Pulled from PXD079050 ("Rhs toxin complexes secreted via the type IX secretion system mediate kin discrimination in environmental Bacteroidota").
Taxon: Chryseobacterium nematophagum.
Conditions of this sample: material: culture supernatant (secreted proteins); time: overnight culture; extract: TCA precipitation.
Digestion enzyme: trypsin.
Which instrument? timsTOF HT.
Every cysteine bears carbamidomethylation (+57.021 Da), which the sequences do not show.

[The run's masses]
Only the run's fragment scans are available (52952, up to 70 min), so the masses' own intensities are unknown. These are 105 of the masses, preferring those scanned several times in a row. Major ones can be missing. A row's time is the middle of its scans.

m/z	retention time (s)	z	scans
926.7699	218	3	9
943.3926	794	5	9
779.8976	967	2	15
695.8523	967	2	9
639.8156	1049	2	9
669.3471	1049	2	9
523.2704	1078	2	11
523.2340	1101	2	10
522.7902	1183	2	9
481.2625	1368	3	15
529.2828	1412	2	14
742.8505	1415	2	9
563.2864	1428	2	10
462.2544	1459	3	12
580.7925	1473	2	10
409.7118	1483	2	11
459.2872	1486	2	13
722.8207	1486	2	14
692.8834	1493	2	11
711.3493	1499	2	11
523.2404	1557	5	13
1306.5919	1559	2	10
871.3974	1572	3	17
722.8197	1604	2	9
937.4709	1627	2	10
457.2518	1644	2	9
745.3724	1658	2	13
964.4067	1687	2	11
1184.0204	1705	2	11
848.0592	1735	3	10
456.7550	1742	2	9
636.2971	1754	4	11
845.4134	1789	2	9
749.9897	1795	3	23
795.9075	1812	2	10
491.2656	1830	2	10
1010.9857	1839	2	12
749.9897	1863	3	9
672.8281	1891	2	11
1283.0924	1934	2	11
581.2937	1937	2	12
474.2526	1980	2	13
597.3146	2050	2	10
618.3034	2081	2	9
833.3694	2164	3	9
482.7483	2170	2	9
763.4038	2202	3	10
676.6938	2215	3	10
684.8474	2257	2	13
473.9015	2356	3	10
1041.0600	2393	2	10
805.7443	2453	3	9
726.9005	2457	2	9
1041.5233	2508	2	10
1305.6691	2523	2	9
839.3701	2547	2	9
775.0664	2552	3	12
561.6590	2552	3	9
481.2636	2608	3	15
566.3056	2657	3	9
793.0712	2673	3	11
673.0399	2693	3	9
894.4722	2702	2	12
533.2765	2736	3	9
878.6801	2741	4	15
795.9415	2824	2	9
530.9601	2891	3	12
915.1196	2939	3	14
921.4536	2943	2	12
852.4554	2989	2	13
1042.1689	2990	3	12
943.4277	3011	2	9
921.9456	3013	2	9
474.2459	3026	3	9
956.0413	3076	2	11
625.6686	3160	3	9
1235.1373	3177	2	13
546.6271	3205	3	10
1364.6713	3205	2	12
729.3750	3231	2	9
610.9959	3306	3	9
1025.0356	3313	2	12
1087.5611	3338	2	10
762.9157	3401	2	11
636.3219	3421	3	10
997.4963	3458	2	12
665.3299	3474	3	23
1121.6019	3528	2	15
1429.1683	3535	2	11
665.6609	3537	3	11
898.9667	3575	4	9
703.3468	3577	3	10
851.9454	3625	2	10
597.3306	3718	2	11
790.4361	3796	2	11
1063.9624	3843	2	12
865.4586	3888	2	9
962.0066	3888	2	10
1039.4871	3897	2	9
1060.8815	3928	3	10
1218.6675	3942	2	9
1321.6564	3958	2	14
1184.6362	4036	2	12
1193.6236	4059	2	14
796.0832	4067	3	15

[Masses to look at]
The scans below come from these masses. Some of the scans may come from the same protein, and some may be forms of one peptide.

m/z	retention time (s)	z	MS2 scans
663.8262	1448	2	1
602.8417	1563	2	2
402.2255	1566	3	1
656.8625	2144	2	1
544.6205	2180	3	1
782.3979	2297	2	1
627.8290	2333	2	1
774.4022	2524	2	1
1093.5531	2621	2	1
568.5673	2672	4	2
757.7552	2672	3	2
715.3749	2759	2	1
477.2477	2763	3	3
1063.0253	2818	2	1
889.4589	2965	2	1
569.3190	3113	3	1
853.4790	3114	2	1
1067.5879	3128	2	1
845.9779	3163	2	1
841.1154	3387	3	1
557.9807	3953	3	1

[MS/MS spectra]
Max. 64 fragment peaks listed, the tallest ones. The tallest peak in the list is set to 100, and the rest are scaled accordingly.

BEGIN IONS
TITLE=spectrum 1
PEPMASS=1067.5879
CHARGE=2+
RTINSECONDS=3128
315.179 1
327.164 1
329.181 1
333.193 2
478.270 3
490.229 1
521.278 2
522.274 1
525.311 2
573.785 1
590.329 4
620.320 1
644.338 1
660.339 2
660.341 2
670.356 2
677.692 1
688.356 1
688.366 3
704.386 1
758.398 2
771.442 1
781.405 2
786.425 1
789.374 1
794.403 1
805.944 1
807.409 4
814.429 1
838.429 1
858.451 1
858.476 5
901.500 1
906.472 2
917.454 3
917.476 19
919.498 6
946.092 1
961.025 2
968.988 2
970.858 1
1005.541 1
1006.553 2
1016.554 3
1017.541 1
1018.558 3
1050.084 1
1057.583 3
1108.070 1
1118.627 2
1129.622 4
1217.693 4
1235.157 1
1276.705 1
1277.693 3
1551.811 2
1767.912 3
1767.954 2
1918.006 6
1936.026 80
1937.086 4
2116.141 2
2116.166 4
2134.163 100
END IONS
Candidates:
- VVPAGTYGLFIVPTEKEWK [99%]
Assigned peaks: [(333.193, "y2+"), (490.229, "internal PAGTY"), (525.311, "b6+"), (590.329, "y4+"), (670.356, "b7-H2O+"), (688.366, "b7+"), (858.476, "b9+"), (901.500, "b17++"), (917.476, "y7+"), (1005.541, "b10+"), (1016.554, "y8+"), (1118.627, "b11+"), (1129.622, "y9+"), (1217.693, "b12+"), (1276.705, "y10+"), (1767.912, "y15+"), (1918.006, "y17-H2O+"), (1936.026, "y17+"), (2134.163, "p+")]

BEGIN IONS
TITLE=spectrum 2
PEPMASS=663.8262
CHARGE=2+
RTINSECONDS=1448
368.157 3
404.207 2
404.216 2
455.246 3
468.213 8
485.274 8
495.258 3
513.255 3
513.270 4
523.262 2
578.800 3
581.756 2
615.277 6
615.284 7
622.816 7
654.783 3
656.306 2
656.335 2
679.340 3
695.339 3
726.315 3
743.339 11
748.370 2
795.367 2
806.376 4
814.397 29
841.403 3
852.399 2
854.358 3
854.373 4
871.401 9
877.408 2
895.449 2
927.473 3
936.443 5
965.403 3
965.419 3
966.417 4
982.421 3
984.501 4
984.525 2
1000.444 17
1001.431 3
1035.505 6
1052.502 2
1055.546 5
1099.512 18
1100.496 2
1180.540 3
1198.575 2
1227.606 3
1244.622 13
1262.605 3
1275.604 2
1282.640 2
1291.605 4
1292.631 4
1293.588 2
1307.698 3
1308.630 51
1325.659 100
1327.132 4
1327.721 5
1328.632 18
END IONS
Candidates:
- QVVEQQFSM[Oxidation]SK [99%]
Assigned peaks: [(404.216, "y4-CH4SO+"), (468.213, "y4+"), (615.284, "y5+"), (679.340, "y6-CH4SO+"), (695.339, "b6-NH3+"), (726.315, "y6-NH3+"), (743.339, "y6+"), (854.373, "y7-NH3+"), (871.401, "y7+"), (936.443, "y8-CH4SO+"), (982.421, "y8-H2O+"), (1000.444, "y8+"), (1099.512, "y9+"), (1180.540, "b10+"), (1198.575, "y10+")]

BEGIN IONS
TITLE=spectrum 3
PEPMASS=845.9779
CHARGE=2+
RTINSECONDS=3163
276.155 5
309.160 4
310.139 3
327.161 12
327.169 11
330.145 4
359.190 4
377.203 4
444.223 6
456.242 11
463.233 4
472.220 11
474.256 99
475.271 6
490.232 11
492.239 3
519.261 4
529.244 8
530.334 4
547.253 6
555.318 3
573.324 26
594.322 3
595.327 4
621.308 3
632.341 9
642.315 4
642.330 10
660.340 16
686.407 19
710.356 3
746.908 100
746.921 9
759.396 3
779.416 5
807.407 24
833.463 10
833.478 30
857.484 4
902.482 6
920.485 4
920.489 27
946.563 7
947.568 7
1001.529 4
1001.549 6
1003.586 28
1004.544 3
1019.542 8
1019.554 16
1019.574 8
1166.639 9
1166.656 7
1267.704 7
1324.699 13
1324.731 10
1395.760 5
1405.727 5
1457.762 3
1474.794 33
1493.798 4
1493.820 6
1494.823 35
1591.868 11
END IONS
Relative to scan 1, the neutral mass is about 443.22 Da lighter. Moved by the same mass: scan 1's y7+ to 474.256 (y4+ here), y8+ to 573.324 (y5+ here), y9+ to 686.407 (y6+ here), y10+ to 833.478 (y7+ here), y15+ to 1324.699 (y12+ here).
Candidates:
- VVPAGTYGLFIVPTEK [99%]
Assigned peaks: [(276.155, "y2+"), (327.169, "internal PAGT"), (359.190, "y3-H2O+"), (377.203, "y3+"), (456.242, "y4-H2O+"), (474.256, "y4+"), (490.232, "internal PAGTY"), (547.253, "internal PAGTYG"), (555.318, "y5-H2O+"), (573.324, "y5+"), (686.407, "y6+"), (746.908, "y14++"), (833.478, "y7+"), (946.563, "y8+"), (947.568, "y8+ 13C"), (1003.586, "y9+"), (1166.639, "y10+"), (1267.704, "y11+"), (1324.699, "y12+"), (1395.760, "y13+"), (1474.794, "y14-H2O+"), (1591.868, "y15+")]

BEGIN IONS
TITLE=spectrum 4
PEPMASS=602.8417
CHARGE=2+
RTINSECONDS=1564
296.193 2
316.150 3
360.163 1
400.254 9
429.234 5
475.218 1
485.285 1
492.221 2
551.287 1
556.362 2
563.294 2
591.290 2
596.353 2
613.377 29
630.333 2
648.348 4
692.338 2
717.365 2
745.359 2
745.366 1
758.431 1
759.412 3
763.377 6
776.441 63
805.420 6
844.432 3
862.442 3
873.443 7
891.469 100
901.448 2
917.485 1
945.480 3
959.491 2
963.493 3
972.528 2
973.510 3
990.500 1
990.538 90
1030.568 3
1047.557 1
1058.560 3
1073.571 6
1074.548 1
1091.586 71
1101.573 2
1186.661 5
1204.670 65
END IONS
Candidates:
- ITVDYGRPGVK [99%]
Assigned peaks: [(296.193, "b3-H2O+"), (316.150, "internal TVD"), (400.254, "y4+"), (429.234, "b4+"), (492.221, "internal DYGR"), (556.362, "y5+"), (596.353, "y6-NH3+"), (613.377, "y6+"), (759.412, "y7-NH3+"), (776.441, "y7+"), (805.420, "b7+"), (891.469, "y8+"), (959.491, "b9+"), (972.528, "y9-H2O+"), (973.510, "y9-NH3+"), (990.538, "y9+"), (1030.568, "a10+"), (1058.560, "b10+"), (1073.571, "y10-H2O+"), (1091.586, "y10+"), (1204.670, "p+")]

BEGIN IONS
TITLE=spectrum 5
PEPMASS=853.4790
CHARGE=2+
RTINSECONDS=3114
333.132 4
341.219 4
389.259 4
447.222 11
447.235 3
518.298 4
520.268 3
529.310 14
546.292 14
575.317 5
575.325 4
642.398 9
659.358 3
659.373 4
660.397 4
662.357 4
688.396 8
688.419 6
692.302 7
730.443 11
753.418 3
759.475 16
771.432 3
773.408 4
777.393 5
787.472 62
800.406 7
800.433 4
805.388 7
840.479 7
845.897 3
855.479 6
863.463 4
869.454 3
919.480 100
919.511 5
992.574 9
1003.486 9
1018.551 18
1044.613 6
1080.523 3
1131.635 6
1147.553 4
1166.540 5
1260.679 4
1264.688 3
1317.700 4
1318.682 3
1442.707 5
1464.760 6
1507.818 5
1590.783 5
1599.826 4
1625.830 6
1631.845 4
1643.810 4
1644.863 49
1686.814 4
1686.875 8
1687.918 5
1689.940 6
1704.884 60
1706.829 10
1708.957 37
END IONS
Candidates:
- KIFGELVPYGQIWR [99%]
Assigned peaks: [(389.259, "b3+"), (447.222, "internal IFGE"), (575.317, "b5+"), (659.358, "y5+"), (688.396, "b6+"), (759.475, "a7+"), (787.472, "b7+"), (805.388, "y6-NH3+"), (919.480, "y7+"), (1018.551, "y8+"), (1131.635, "y9+"), (1260.679, "y10+"), (1317.700, "y11+"), (1464.760, "y12+")]

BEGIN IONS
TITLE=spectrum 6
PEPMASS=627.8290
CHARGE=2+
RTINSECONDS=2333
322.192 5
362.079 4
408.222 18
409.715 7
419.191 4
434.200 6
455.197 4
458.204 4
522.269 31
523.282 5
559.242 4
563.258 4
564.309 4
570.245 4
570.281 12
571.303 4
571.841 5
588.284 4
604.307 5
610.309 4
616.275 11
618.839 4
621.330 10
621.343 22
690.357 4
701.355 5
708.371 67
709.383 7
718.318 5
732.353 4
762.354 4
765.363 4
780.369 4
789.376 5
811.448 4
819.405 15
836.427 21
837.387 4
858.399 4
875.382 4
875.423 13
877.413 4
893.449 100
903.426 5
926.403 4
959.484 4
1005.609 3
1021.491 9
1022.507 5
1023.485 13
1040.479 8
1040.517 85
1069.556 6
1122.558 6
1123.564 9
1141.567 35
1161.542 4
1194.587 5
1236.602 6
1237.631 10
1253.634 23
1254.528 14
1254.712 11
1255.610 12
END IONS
Candidates:
- ITFGQSVNFGGK [99%]
Assigned peaks: [(408.222, "y4+"), (409.715, "y8-H2O++"), (522.269, "y5+"), (604.307, "y6-NH3+"), (621.330, "y6+"), (690.357, "y7-H2O+"), (708.371, "y7+"), (819.405, "y8-NH3+"), (836.427, "y8+"), (893.449, "y9+"), (1022.507, "y10-H2O+"), (1023.485, "y10-NH3+"), (1040.517, "y10+"), (1123.564, "y11-H2O+"), (1141.567, "y11+")]

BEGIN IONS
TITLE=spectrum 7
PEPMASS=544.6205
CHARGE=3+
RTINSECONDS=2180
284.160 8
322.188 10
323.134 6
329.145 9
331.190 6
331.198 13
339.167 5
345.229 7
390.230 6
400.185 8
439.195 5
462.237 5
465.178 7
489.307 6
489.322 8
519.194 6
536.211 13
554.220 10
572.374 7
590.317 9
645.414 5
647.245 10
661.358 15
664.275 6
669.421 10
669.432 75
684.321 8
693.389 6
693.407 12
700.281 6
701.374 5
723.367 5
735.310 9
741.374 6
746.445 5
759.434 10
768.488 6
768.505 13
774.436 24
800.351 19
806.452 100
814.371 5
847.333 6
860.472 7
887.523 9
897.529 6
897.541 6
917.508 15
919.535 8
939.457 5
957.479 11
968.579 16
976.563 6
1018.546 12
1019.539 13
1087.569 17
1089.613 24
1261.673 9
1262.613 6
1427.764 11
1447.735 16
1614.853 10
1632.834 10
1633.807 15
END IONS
Candidates:
- WDYAQAEVPLKPSK [99%]
Assigned peaks: [(329.145, "internal QAE"), (331.198, "y3+"), (400.185, "internal AQAE"), (465.178, "b3+"), (536.211, "b4+"), (572.374, "y5+"), (647.245, "b5-NH3+"), (664.275, "b5+"), (669.432, "y6+"), (735.310, "b6+"), (768.505, "y7+"), (847.333, "b7-NH3+"), (897.541, "y8+"), (968.579, "y9+"), (1427.764, "y13-H2O+")]

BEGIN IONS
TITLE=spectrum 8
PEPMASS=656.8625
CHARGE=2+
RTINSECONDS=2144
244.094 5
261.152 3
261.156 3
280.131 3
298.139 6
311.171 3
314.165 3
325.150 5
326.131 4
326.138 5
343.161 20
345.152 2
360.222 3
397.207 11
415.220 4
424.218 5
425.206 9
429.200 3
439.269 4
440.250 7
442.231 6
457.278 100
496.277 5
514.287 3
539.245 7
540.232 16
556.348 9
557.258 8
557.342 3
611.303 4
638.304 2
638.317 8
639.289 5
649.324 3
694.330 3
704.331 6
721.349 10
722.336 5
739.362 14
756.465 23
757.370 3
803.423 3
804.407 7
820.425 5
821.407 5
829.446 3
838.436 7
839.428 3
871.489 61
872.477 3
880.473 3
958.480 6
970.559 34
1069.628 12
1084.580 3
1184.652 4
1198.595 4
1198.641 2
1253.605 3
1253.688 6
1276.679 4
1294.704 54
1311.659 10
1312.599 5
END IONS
Candidates:
- QDVVDVTVPVNK [99%]
Assigned peaks: [(244.094, "b2+"), (261.156, "y2+"), (311.171, "internal PVN"), (325.150, "b3-H2O+"), (326.138, "b3-NH3+"), (343.161, "b3+"), (360.222, "y3+"), (415.220, "internal VDVT"), (424.218, "b4-H2O+"), (425.206, "b4-NH3+"), (429.200, "internal DVVD"), (439.269, "y4-H2O+"), (440.250, "y4-NH3+"), (442.231, "b4+"), (457.278, "y4+"), (539.245, "b5-H2O+"), (540.232, "b5-NH3+"), (556.348, "y5+"), (557.258, "b5+"), (638.317, "b6-H2O+"), (739.362, "b7-H2O+"), (756.465, "y7+"), (757.370, "b7+"), (838.436, "b8-H2O+"), (871.489, "y8+"), (970.559, "y9+"), (1069.628, "y10+"), (1184.652, "y11+")]

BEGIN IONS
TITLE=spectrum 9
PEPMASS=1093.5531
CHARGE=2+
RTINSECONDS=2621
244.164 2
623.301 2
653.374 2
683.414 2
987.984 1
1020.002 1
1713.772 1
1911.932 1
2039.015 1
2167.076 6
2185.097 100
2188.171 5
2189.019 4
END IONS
Candidates:
- VILNKDFQQWGAYTYDPK [60%]
- anything else [40%]
Assigned peaks: [(244.164, "y2+"), (623.301, "y5+"), (683.414, "b6+")]

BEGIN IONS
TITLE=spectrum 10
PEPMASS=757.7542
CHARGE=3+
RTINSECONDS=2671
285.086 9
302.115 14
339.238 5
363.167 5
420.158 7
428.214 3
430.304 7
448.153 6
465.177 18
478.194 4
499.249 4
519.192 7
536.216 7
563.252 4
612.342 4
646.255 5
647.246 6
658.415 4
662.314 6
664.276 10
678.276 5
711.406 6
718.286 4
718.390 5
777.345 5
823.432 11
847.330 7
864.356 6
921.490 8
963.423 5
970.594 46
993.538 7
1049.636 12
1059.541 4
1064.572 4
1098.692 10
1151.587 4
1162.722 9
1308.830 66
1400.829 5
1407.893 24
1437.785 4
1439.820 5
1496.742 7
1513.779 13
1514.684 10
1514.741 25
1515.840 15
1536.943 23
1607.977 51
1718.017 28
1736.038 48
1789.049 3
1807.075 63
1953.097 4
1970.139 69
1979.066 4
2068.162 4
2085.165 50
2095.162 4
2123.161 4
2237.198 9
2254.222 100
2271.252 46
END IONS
Relative to scan 7, this peptide measures about 639.40 Da heavier. Shared peaks include that scan's b3+, b4+ and b5+. Moved by the same mass: scan 7's y3+ to 970.594 (y9+ here), y6+ to 1308.830 (y12+ here), y7+ to 1407.893 (y13+ here), y8+ to 1536.943 (y14+ here), y9+ to 1607.977 (y15+ here).
Candidates:
- WDYAQAEVPLKPSKLDAVIK [99%]
Assigned peaks: [(302.115, "b2+"), (339.238, "internal PLK"), (363.167, "internal YAQ"), (428.214, "internal QAEV"), (430.304, "y4+"), (465.177, "b3+"), (478.194, "internal DYAQ"), (536.216, "b4+"), (647.246, "b5-NH3+"), (658.415, "y6+"), (664.276, "b5+"), (718.286, "b6-NH3+"), (847.330, "b7-NH3+"), (864.356, "b7+"), (963.423, "b8+"), (970.594, "y9+"), (1098.692, "y10+"), (1308.830, "y12+"), (1407.893, "y13+"), (1536.943, "y14+"), (1607.977, "y15+"), (1718.017, "y16-H2O+"), (1736.038, "y16+"), (1789.049, "y17-H2O+"), (1807.075, "y17+"), (1953.097, "y18-NH3+"), (1970.139, "y18+"), (2085.165, "y19+"), (2271.252, "p+")]

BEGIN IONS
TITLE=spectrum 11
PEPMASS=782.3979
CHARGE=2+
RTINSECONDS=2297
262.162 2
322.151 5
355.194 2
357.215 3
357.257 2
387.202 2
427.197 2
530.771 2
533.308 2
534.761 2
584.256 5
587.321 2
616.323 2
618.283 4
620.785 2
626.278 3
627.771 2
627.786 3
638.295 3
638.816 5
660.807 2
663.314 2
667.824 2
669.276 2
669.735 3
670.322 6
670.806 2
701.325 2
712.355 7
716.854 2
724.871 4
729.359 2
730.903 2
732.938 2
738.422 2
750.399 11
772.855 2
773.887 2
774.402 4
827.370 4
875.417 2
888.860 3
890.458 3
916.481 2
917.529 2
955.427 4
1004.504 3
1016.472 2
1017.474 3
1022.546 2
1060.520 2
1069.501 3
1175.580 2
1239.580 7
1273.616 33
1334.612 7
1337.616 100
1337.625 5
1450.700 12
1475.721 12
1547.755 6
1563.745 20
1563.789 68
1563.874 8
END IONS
Candidates:
- LLPGDLQDKFDM[Oxidation]R [99%]
Assigned peaks: [(322.151, "y2+"), (534.761, "y8++"), (584.256, "y4+"), (620.785, "y10++"), (626.278, "internal PGDLQD"), (660.807, "y11-NH3++"), (712.355, "y5+"), (716.854, "y12-H2O++"), (750.399, "p-CH4SO++"), (773.887, "p-NH3++"), (827.370, "y6+"), (955.427, "y7+"), (1273.616, "y11-CH4SO+"), (1337.616, "y11+"), (1450.700, "y12+"), (1563.789, "p+")]

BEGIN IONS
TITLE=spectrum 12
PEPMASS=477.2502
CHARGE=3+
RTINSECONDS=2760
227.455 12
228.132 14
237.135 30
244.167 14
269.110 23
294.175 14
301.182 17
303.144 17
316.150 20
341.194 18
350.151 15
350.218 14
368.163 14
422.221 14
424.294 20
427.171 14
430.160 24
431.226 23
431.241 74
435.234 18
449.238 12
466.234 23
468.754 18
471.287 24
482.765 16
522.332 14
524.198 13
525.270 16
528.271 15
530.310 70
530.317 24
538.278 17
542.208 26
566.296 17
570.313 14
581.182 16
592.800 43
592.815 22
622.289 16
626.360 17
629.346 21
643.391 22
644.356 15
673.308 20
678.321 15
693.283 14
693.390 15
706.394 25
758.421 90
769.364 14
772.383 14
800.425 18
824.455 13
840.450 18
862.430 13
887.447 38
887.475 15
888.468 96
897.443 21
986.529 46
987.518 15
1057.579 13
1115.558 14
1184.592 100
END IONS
Candidates:
- NIESVEDLVHFK [99%]
Assigned peaks: [(228.132, "b2+"), (316.150, "internal ESV"), (350.218, "internal LVH"), (431.241, "y3+"), (435.234, "y7-H2O++"), (525.270, "b5-H2O+"), (528.271, "y9-H2O++"), (530.310, "y4+"), (592.800, "y10-H2O++"), (626.360, "y5-NH3+"), (643.391, "y5+"), (758.421, "y6+"), (887.475, "y7+"), (986.529, "y8+"), (1184.592, "y10-H2O+")]

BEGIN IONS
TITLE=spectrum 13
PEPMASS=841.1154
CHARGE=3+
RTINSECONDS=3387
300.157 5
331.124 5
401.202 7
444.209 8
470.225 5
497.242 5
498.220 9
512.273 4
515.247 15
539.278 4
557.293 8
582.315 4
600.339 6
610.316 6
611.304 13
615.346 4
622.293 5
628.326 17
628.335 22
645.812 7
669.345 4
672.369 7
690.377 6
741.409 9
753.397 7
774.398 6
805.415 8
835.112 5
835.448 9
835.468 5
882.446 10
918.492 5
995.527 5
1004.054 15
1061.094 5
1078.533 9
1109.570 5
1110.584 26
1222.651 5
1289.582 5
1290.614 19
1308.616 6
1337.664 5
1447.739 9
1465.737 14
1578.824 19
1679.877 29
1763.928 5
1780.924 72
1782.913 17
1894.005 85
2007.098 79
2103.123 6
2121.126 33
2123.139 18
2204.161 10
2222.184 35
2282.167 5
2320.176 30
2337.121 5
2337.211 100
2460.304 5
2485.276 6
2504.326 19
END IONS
Candidates:
- AIDTNLLTTLQDLNIEHNQVQK [99%]
Assigned peaks: [(300.157, "b3+"), (331.124, "internal DTN"), (401.202, "b4+"), (444.209, "internal IDTN"), (497.242, "b5-H2O+"), (498.220, "b5-NH3+"), (515.247, "b5+"), (600.339, "a6+"), (610.316, "b6-H2O+"), (611.304, "b6-NH3+"), (628.326, "b6+"), (669.345, "y11++"), (741.409, "b7+"), (753.397, "y6+"), (835.112, "p-H2O+++"), (835.448, "p-NH3+++"), (882.446, "y7+"), (995.527, "y8+"), (1004.054, "y17++"), (1109.570, "y9+"), (1222.651, "y10+"), (1337.664, "y11+"), (1447.739, "y12-H2O+"), (1465.737, "y12+"), (1578.824, "y13+"), (1679.877, "y14+"), (1780.924, "y15+"), (1894.005, "y16+"), (2007.098, "y17+"), (2103.123, "y18-H2O+"), (2121.126, "y18+"), (2204.161, "y19-H2O+"), (2222.184, "y19+"), (2320.176, "y20-NH3+"), (2337.211, "y20+")]

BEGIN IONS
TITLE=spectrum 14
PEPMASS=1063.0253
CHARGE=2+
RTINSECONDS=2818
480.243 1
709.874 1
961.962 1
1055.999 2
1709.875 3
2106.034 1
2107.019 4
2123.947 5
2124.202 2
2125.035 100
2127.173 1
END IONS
Candidates:
- NWDEVEAMKEATLKEFGK [60%]
- anything else [40%]
Assigned peaks: [(480.243, "y4+"), (1709.875, "y15+"), (2125.035, "p+")]

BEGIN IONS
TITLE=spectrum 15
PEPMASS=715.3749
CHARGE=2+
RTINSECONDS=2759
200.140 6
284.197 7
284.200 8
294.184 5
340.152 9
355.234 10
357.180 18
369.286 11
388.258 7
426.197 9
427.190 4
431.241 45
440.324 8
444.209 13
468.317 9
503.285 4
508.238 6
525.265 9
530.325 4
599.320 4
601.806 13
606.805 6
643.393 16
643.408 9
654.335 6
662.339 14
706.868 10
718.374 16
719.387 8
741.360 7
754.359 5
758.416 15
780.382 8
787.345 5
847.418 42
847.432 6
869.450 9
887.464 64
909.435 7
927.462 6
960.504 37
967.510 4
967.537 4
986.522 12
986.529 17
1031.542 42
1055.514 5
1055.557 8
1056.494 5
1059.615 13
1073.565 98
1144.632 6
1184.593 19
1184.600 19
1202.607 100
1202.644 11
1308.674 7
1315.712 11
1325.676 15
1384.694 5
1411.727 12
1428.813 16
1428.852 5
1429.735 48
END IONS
Same neutral mass as scan 12, in a different charge state and at about the same time. The peaks in common include scan 12's y3+, y5+, y6+, y7+ and y8+.
Candidates:
- NIESVEDLVHFK [99%]
Assigned peaks: [(200.140, "a2+"), (294.184, "y2+"), (340.152, "b3-NH3+"), (357.180, "b3+"), (426.197, "b4-H2O+"), (431.241, "y3+"), (444.209, "b4+"), (525.265, "b5-H2O+"), (601.806, "y10++"), (643.393, "y5+"), (758.416, "y6+"), (787.345, "b7+"), (869.450, "y7-H2O+"), (887.464, "y7+"), (986.529, "y8+"), (1055.557, "y9-H2O+"), (1073.565, "y9+"), (1184.593, "y10-H2O+"), (1202.607, "y10+"), (1429.735, "p+")]

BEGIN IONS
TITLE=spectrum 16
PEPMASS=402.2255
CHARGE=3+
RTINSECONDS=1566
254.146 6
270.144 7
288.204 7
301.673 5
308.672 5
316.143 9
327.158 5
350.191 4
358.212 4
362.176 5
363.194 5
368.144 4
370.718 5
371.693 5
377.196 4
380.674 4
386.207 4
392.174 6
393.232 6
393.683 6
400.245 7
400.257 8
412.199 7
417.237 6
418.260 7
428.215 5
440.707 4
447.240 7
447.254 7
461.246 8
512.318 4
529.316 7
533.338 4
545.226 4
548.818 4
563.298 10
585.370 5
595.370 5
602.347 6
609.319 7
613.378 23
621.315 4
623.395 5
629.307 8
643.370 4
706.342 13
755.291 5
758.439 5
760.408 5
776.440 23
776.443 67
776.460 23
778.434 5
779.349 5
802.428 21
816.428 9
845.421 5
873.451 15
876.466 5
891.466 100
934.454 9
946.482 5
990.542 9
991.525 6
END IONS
The same neutral mass as scan 4, in a different charge state and at about the same time. The peaks in common include scan 4's y4+, y6+, y7+, y8+ and y9+.
Candidates:
- ITVDYGRPGVK [90%]
Assigned peaks: [(377.196, "internal YGR"), (400.257, "y4+"), (613.378, "y6+"), (776.440, "y7+"), (873.451, "y8-H2O+"), (891.466, "y8+"), (990.542, "y9+")]

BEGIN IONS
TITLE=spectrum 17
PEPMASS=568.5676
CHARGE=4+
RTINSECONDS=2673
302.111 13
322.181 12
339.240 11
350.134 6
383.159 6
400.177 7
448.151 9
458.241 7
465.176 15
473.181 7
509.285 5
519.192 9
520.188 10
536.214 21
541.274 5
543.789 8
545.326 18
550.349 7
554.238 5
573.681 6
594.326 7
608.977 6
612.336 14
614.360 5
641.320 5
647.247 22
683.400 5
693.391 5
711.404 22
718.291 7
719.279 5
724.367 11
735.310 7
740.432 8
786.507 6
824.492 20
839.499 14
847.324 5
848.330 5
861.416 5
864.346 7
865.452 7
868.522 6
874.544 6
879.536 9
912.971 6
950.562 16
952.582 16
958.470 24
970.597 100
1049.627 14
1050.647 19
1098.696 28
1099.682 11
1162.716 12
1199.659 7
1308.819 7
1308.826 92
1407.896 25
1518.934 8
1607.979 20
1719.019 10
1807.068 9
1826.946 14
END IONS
Same neutral mass as scan 10, in a different charge state and at about the same time. The peaks in common include scan 10's b4+, b7+, y9+, y10+, y12+, y13+, y15+ and y17+.
Candidates:
- WDYAQAEVPLKPSKLDAVIK [99%]
Assigned peaks: [(302.111, "b2+"), (339.240, "internal PLK"), (350.134, "internal DYA"), (465.176, "b3+"), (536.214, "b4+"), (545.326, "y5+"), (612.336, "internal PSKLDA"), (647.247, "b5-NH3+"), (718.291, "b6-NH3+"), (735.310, "b6+"), (786.507, "y7+"), (847.324, "b7-NH3+"), (848.330, "b7-NH3+ 13C"), (864.346, "b7+"), (868.522, "y16++"), (912.971, "b16-NH3++"), (952.582, "y9-H2O+"), (970.597, "y9+"), (1098.696, "y10+"), (1308.826, "y12+"), (1407.896, "y13+"), (1518.934, "y14-H2O+"), (1607.979, "y15+"), (1719.019, "y16-NH3+"), (1807.068, "y17+")]

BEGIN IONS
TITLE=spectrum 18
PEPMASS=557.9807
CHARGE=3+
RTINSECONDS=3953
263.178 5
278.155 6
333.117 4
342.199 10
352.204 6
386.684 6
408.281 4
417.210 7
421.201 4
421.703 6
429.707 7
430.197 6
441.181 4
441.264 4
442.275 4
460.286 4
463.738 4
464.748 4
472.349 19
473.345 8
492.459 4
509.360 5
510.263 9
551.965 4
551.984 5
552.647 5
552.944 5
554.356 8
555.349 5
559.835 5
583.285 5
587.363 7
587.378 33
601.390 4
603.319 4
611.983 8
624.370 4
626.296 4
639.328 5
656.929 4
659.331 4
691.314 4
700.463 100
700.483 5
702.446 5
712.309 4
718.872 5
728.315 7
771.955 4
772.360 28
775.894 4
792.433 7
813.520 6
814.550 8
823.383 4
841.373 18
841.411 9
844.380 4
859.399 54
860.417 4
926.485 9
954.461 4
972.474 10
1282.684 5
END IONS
Candidates:
- LTHSAFDSILDIVLK [99%]
Assigned peaks: [(352.204, "b3+"), (386.684, "b7++"), (421.201, "b8-H2O++"), (430.197, "b8++"), (442.275, "y8-NH3++"), (472.349, "y4+"), (510.263, "b5+"), (551.984, "p-H2O+++"), (587.378, "y5+"), (639.328, "b6-H2O+"), (700.463, "y6+"), (772.360, "b7+"), (841.373, "b8-H2O+"), (859.399, "b8+"), (954.461, "b9-H2O+"), (972.474, "b9+")]

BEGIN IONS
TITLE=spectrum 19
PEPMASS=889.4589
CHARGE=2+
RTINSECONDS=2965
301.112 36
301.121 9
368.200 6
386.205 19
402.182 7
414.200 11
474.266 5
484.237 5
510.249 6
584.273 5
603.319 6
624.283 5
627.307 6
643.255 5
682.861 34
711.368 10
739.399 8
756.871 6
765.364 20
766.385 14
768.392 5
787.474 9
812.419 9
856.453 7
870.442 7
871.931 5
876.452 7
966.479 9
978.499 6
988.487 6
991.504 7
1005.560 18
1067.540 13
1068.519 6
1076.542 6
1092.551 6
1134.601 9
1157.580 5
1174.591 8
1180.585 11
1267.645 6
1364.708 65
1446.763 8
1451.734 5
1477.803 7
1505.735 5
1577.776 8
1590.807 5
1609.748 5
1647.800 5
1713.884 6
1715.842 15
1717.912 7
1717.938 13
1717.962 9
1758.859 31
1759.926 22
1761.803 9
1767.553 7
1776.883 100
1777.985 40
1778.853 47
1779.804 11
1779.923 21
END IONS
Candidates:
- GENLPSLTSLYLDNNK [90%]
Assigned peaks: [(301.112, "b3+"), (386.205, "a4+"), (414.200, "b4+"), (603.319, "y5+"), (682.861, "y12++"), (711.368, "b7+"), (739.399, "y13++"), (766.385, "y6+"), (812.419, "b8+"), (966.479, "y8+"), (1067.540, "y9+"), (1157.580, "b11-H2O+"), (1267.645, "y11+"), (1364.708, "y12+"), (1477.803, "y13+")]

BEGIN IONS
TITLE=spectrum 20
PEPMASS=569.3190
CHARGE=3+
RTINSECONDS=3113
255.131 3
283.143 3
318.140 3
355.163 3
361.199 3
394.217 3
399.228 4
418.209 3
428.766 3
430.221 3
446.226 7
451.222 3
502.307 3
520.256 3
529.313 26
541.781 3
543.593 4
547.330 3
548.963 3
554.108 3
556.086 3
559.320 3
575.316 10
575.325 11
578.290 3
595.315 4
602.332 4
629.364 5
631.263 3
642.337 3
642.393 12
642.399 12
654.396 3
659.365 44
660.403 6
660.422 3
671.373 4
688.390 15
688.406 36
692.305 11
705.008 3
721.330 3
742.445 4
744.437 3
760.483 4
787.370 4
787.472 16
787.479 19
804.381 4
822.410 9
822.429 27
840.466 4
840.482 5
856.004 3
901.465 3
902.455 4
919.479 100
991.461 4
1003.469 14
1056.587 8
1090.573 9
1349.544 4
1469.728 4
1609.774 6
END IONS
The same neutral mass as scan 5, at another charge and at about the same time. Recurring here: scan 5's b5+, b6+, b7+, y5+ and y7+.
Candidates:
- KIFGELVPYGQIWR [99%]
Assigned peaks: [(361.199, "y2+"), (399.228, "internal GELV"), (575.316, "b5+"), (642.337, "y5-NH3+"), (659.365, "y5+"), (671.373, "b6-NH3+"), (688.406, "b6+"), (787.472, "b7+"), (822.429, "y6+"), (902.455, "y7-NH3+"), (919.479, "y7+")]

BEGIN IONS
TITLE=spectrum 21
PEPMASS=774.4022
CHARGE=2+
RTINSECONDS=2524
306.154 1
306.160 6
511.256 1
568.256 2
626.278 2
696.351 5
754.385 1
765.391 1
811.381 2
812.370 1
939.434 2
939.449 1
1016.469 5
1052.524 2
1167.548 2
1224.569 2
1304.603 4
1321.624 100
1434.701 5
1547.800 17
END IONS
Against scan 11, this peptide measures about 15.99 Da lighter. Moved by the same mass: scan 11's y2+ to 306.160, y4+ to 568.256, y5+ to 696.351, y6+ to 811.381, y7+ to 939.434.
Candidates:
- LLPGDLQDKFDMR [99%]
Assigned peaks: [(306.160, "y2+"), (511.256, "internal PGDLQ"), (568.256, "y4+"), (626.278, "internal PGDLQD"), (696.351, "y5+"), (765.391, "p-H2O++"), (811.381, "y6+"), (939.434, "y7+"), (1052.524, "y8+"), (1167.548, "y9+"), (1224.569, "y10+"), (1304.603, "y11-NH3+"), (1321.624, "y11+"), (1434.701, "y12+"), (1547.800, "p+")]

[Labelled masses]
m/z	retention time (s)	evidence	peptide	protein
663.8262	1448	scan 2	QVVEQQFSM[Oxidation]SK	DUF2911 domain-containing protein (A0A3M7LCW6)
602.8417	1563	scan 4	ITVDYGRPGVK	DUF2911 domain-containing protein (A0A3M7LCW6)
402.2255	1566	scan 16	ITVDYGRPGVK	DUF2911 domain-containing protein (A0A3M7LCW6)
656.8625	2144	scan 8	QDVVDVTVPVNK	DUF2911 domain-containing protein (A0A3M7LCW6)
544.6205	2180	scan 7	WDYAQAEVPLKPSK	DUF2911 domain-containing protein (A0A3M7LCW6)
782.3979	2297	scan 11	LLPGDLQDKFDM[Oxidation]R	SDR family oxidoreductase (A0A3M7LD36)
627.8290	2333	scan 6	ITFGQSVNFGGK	DUF2911 domain-containing protein (A0A3M7LCW6)
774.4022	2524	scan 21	LLPGDLQDKFDMR	SDR family oxidoreductase (A0A3M7LD36)
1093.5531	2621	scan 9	VILNKDFQQWGAYTYDPK (uncertain)	DUF2911 domain-containing protein (A0A3M7LCW6), if the peptide is right
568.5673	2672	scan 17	WDYAQAEVPLKPSKLDAVIK	DUF2911 domain-containing protein (A0A3M7LCW6)
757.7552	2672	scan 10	WDYAQAEVPLKPSKLDAVIK	DUF2911 domain-containing protein (A0A3M7LCW6)
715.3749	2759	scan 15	NIESVEDLVHFK	Leucine-rich repeat domain-containing protein (A0A3M7LBI9)
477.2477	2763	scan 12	NIESVEDLVHFK	Leucine-rich repeat domain-containing protein (A0A3M7LBI9)
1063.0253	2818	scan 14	NWDEVEAMKEATLKEFGK (uncertain)	SDR family oxidoreductase (A0A3M7LD36), if the peptide is right
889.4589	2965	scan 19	GENLPSLTSLYLDNNK	Leucine-rich repeat domain-containing protein (A0A3M7LBI9)
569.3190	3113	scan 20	KIFGELVPYGQIWR	DUF2911 domain-containing protein (A0A3M7LCW6)
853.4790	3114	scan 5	KIFGELVPYGQIWR	DUF2911 domain-containing protein (A0A3M7LCW6)
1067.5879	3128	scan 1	VVPAGTYGLFIVPTEKEWK	DUF2911 domain-containing protein (A0A3M7LCW6)
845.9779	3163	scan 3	VVPAGTYGLFIVPTEK	DUF2911 domain-containing protein (A0A3M7LCW6)
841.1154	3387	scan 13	AIDTNLLTTLQDLNIEHNQVQK	Leucine-rich repeat domain-containing protein (A0A3M7LBI9)
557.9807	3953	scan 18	LTHSAFDSILDIVLK	SDR family oxidoreductase (A0A3M7LD36)

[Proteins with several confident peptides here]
- Scans 1, 2, 3, 4, 5, 6, 7, 8, 10, 16, 17 and 20: 9 peptides of DUF2911 domain-containing protein (D1632_09530, A0A3M7LCW6). These scans cover residues 30-51, 54-67, 76-106, 125-136 and 162-181 of its 201 residues. Scan 9 may belong here too.
- Scans 11, 18 and 21: 2 peptides of SDR family oxidoreductase (D1632_04455, A0A3M7LD36). These scans cover residues 113-127 and 209-221 of its 293 residues. Scan 14 may belong here too.
- Scans 12, 13, 15 and 19: 3 peptides of Leucine-rich repeat domain-containing protein (D1632_07175, A0A3M7LBI9). These scans cover residues 64-75, 113-128 and 152-173 of its 213 residues.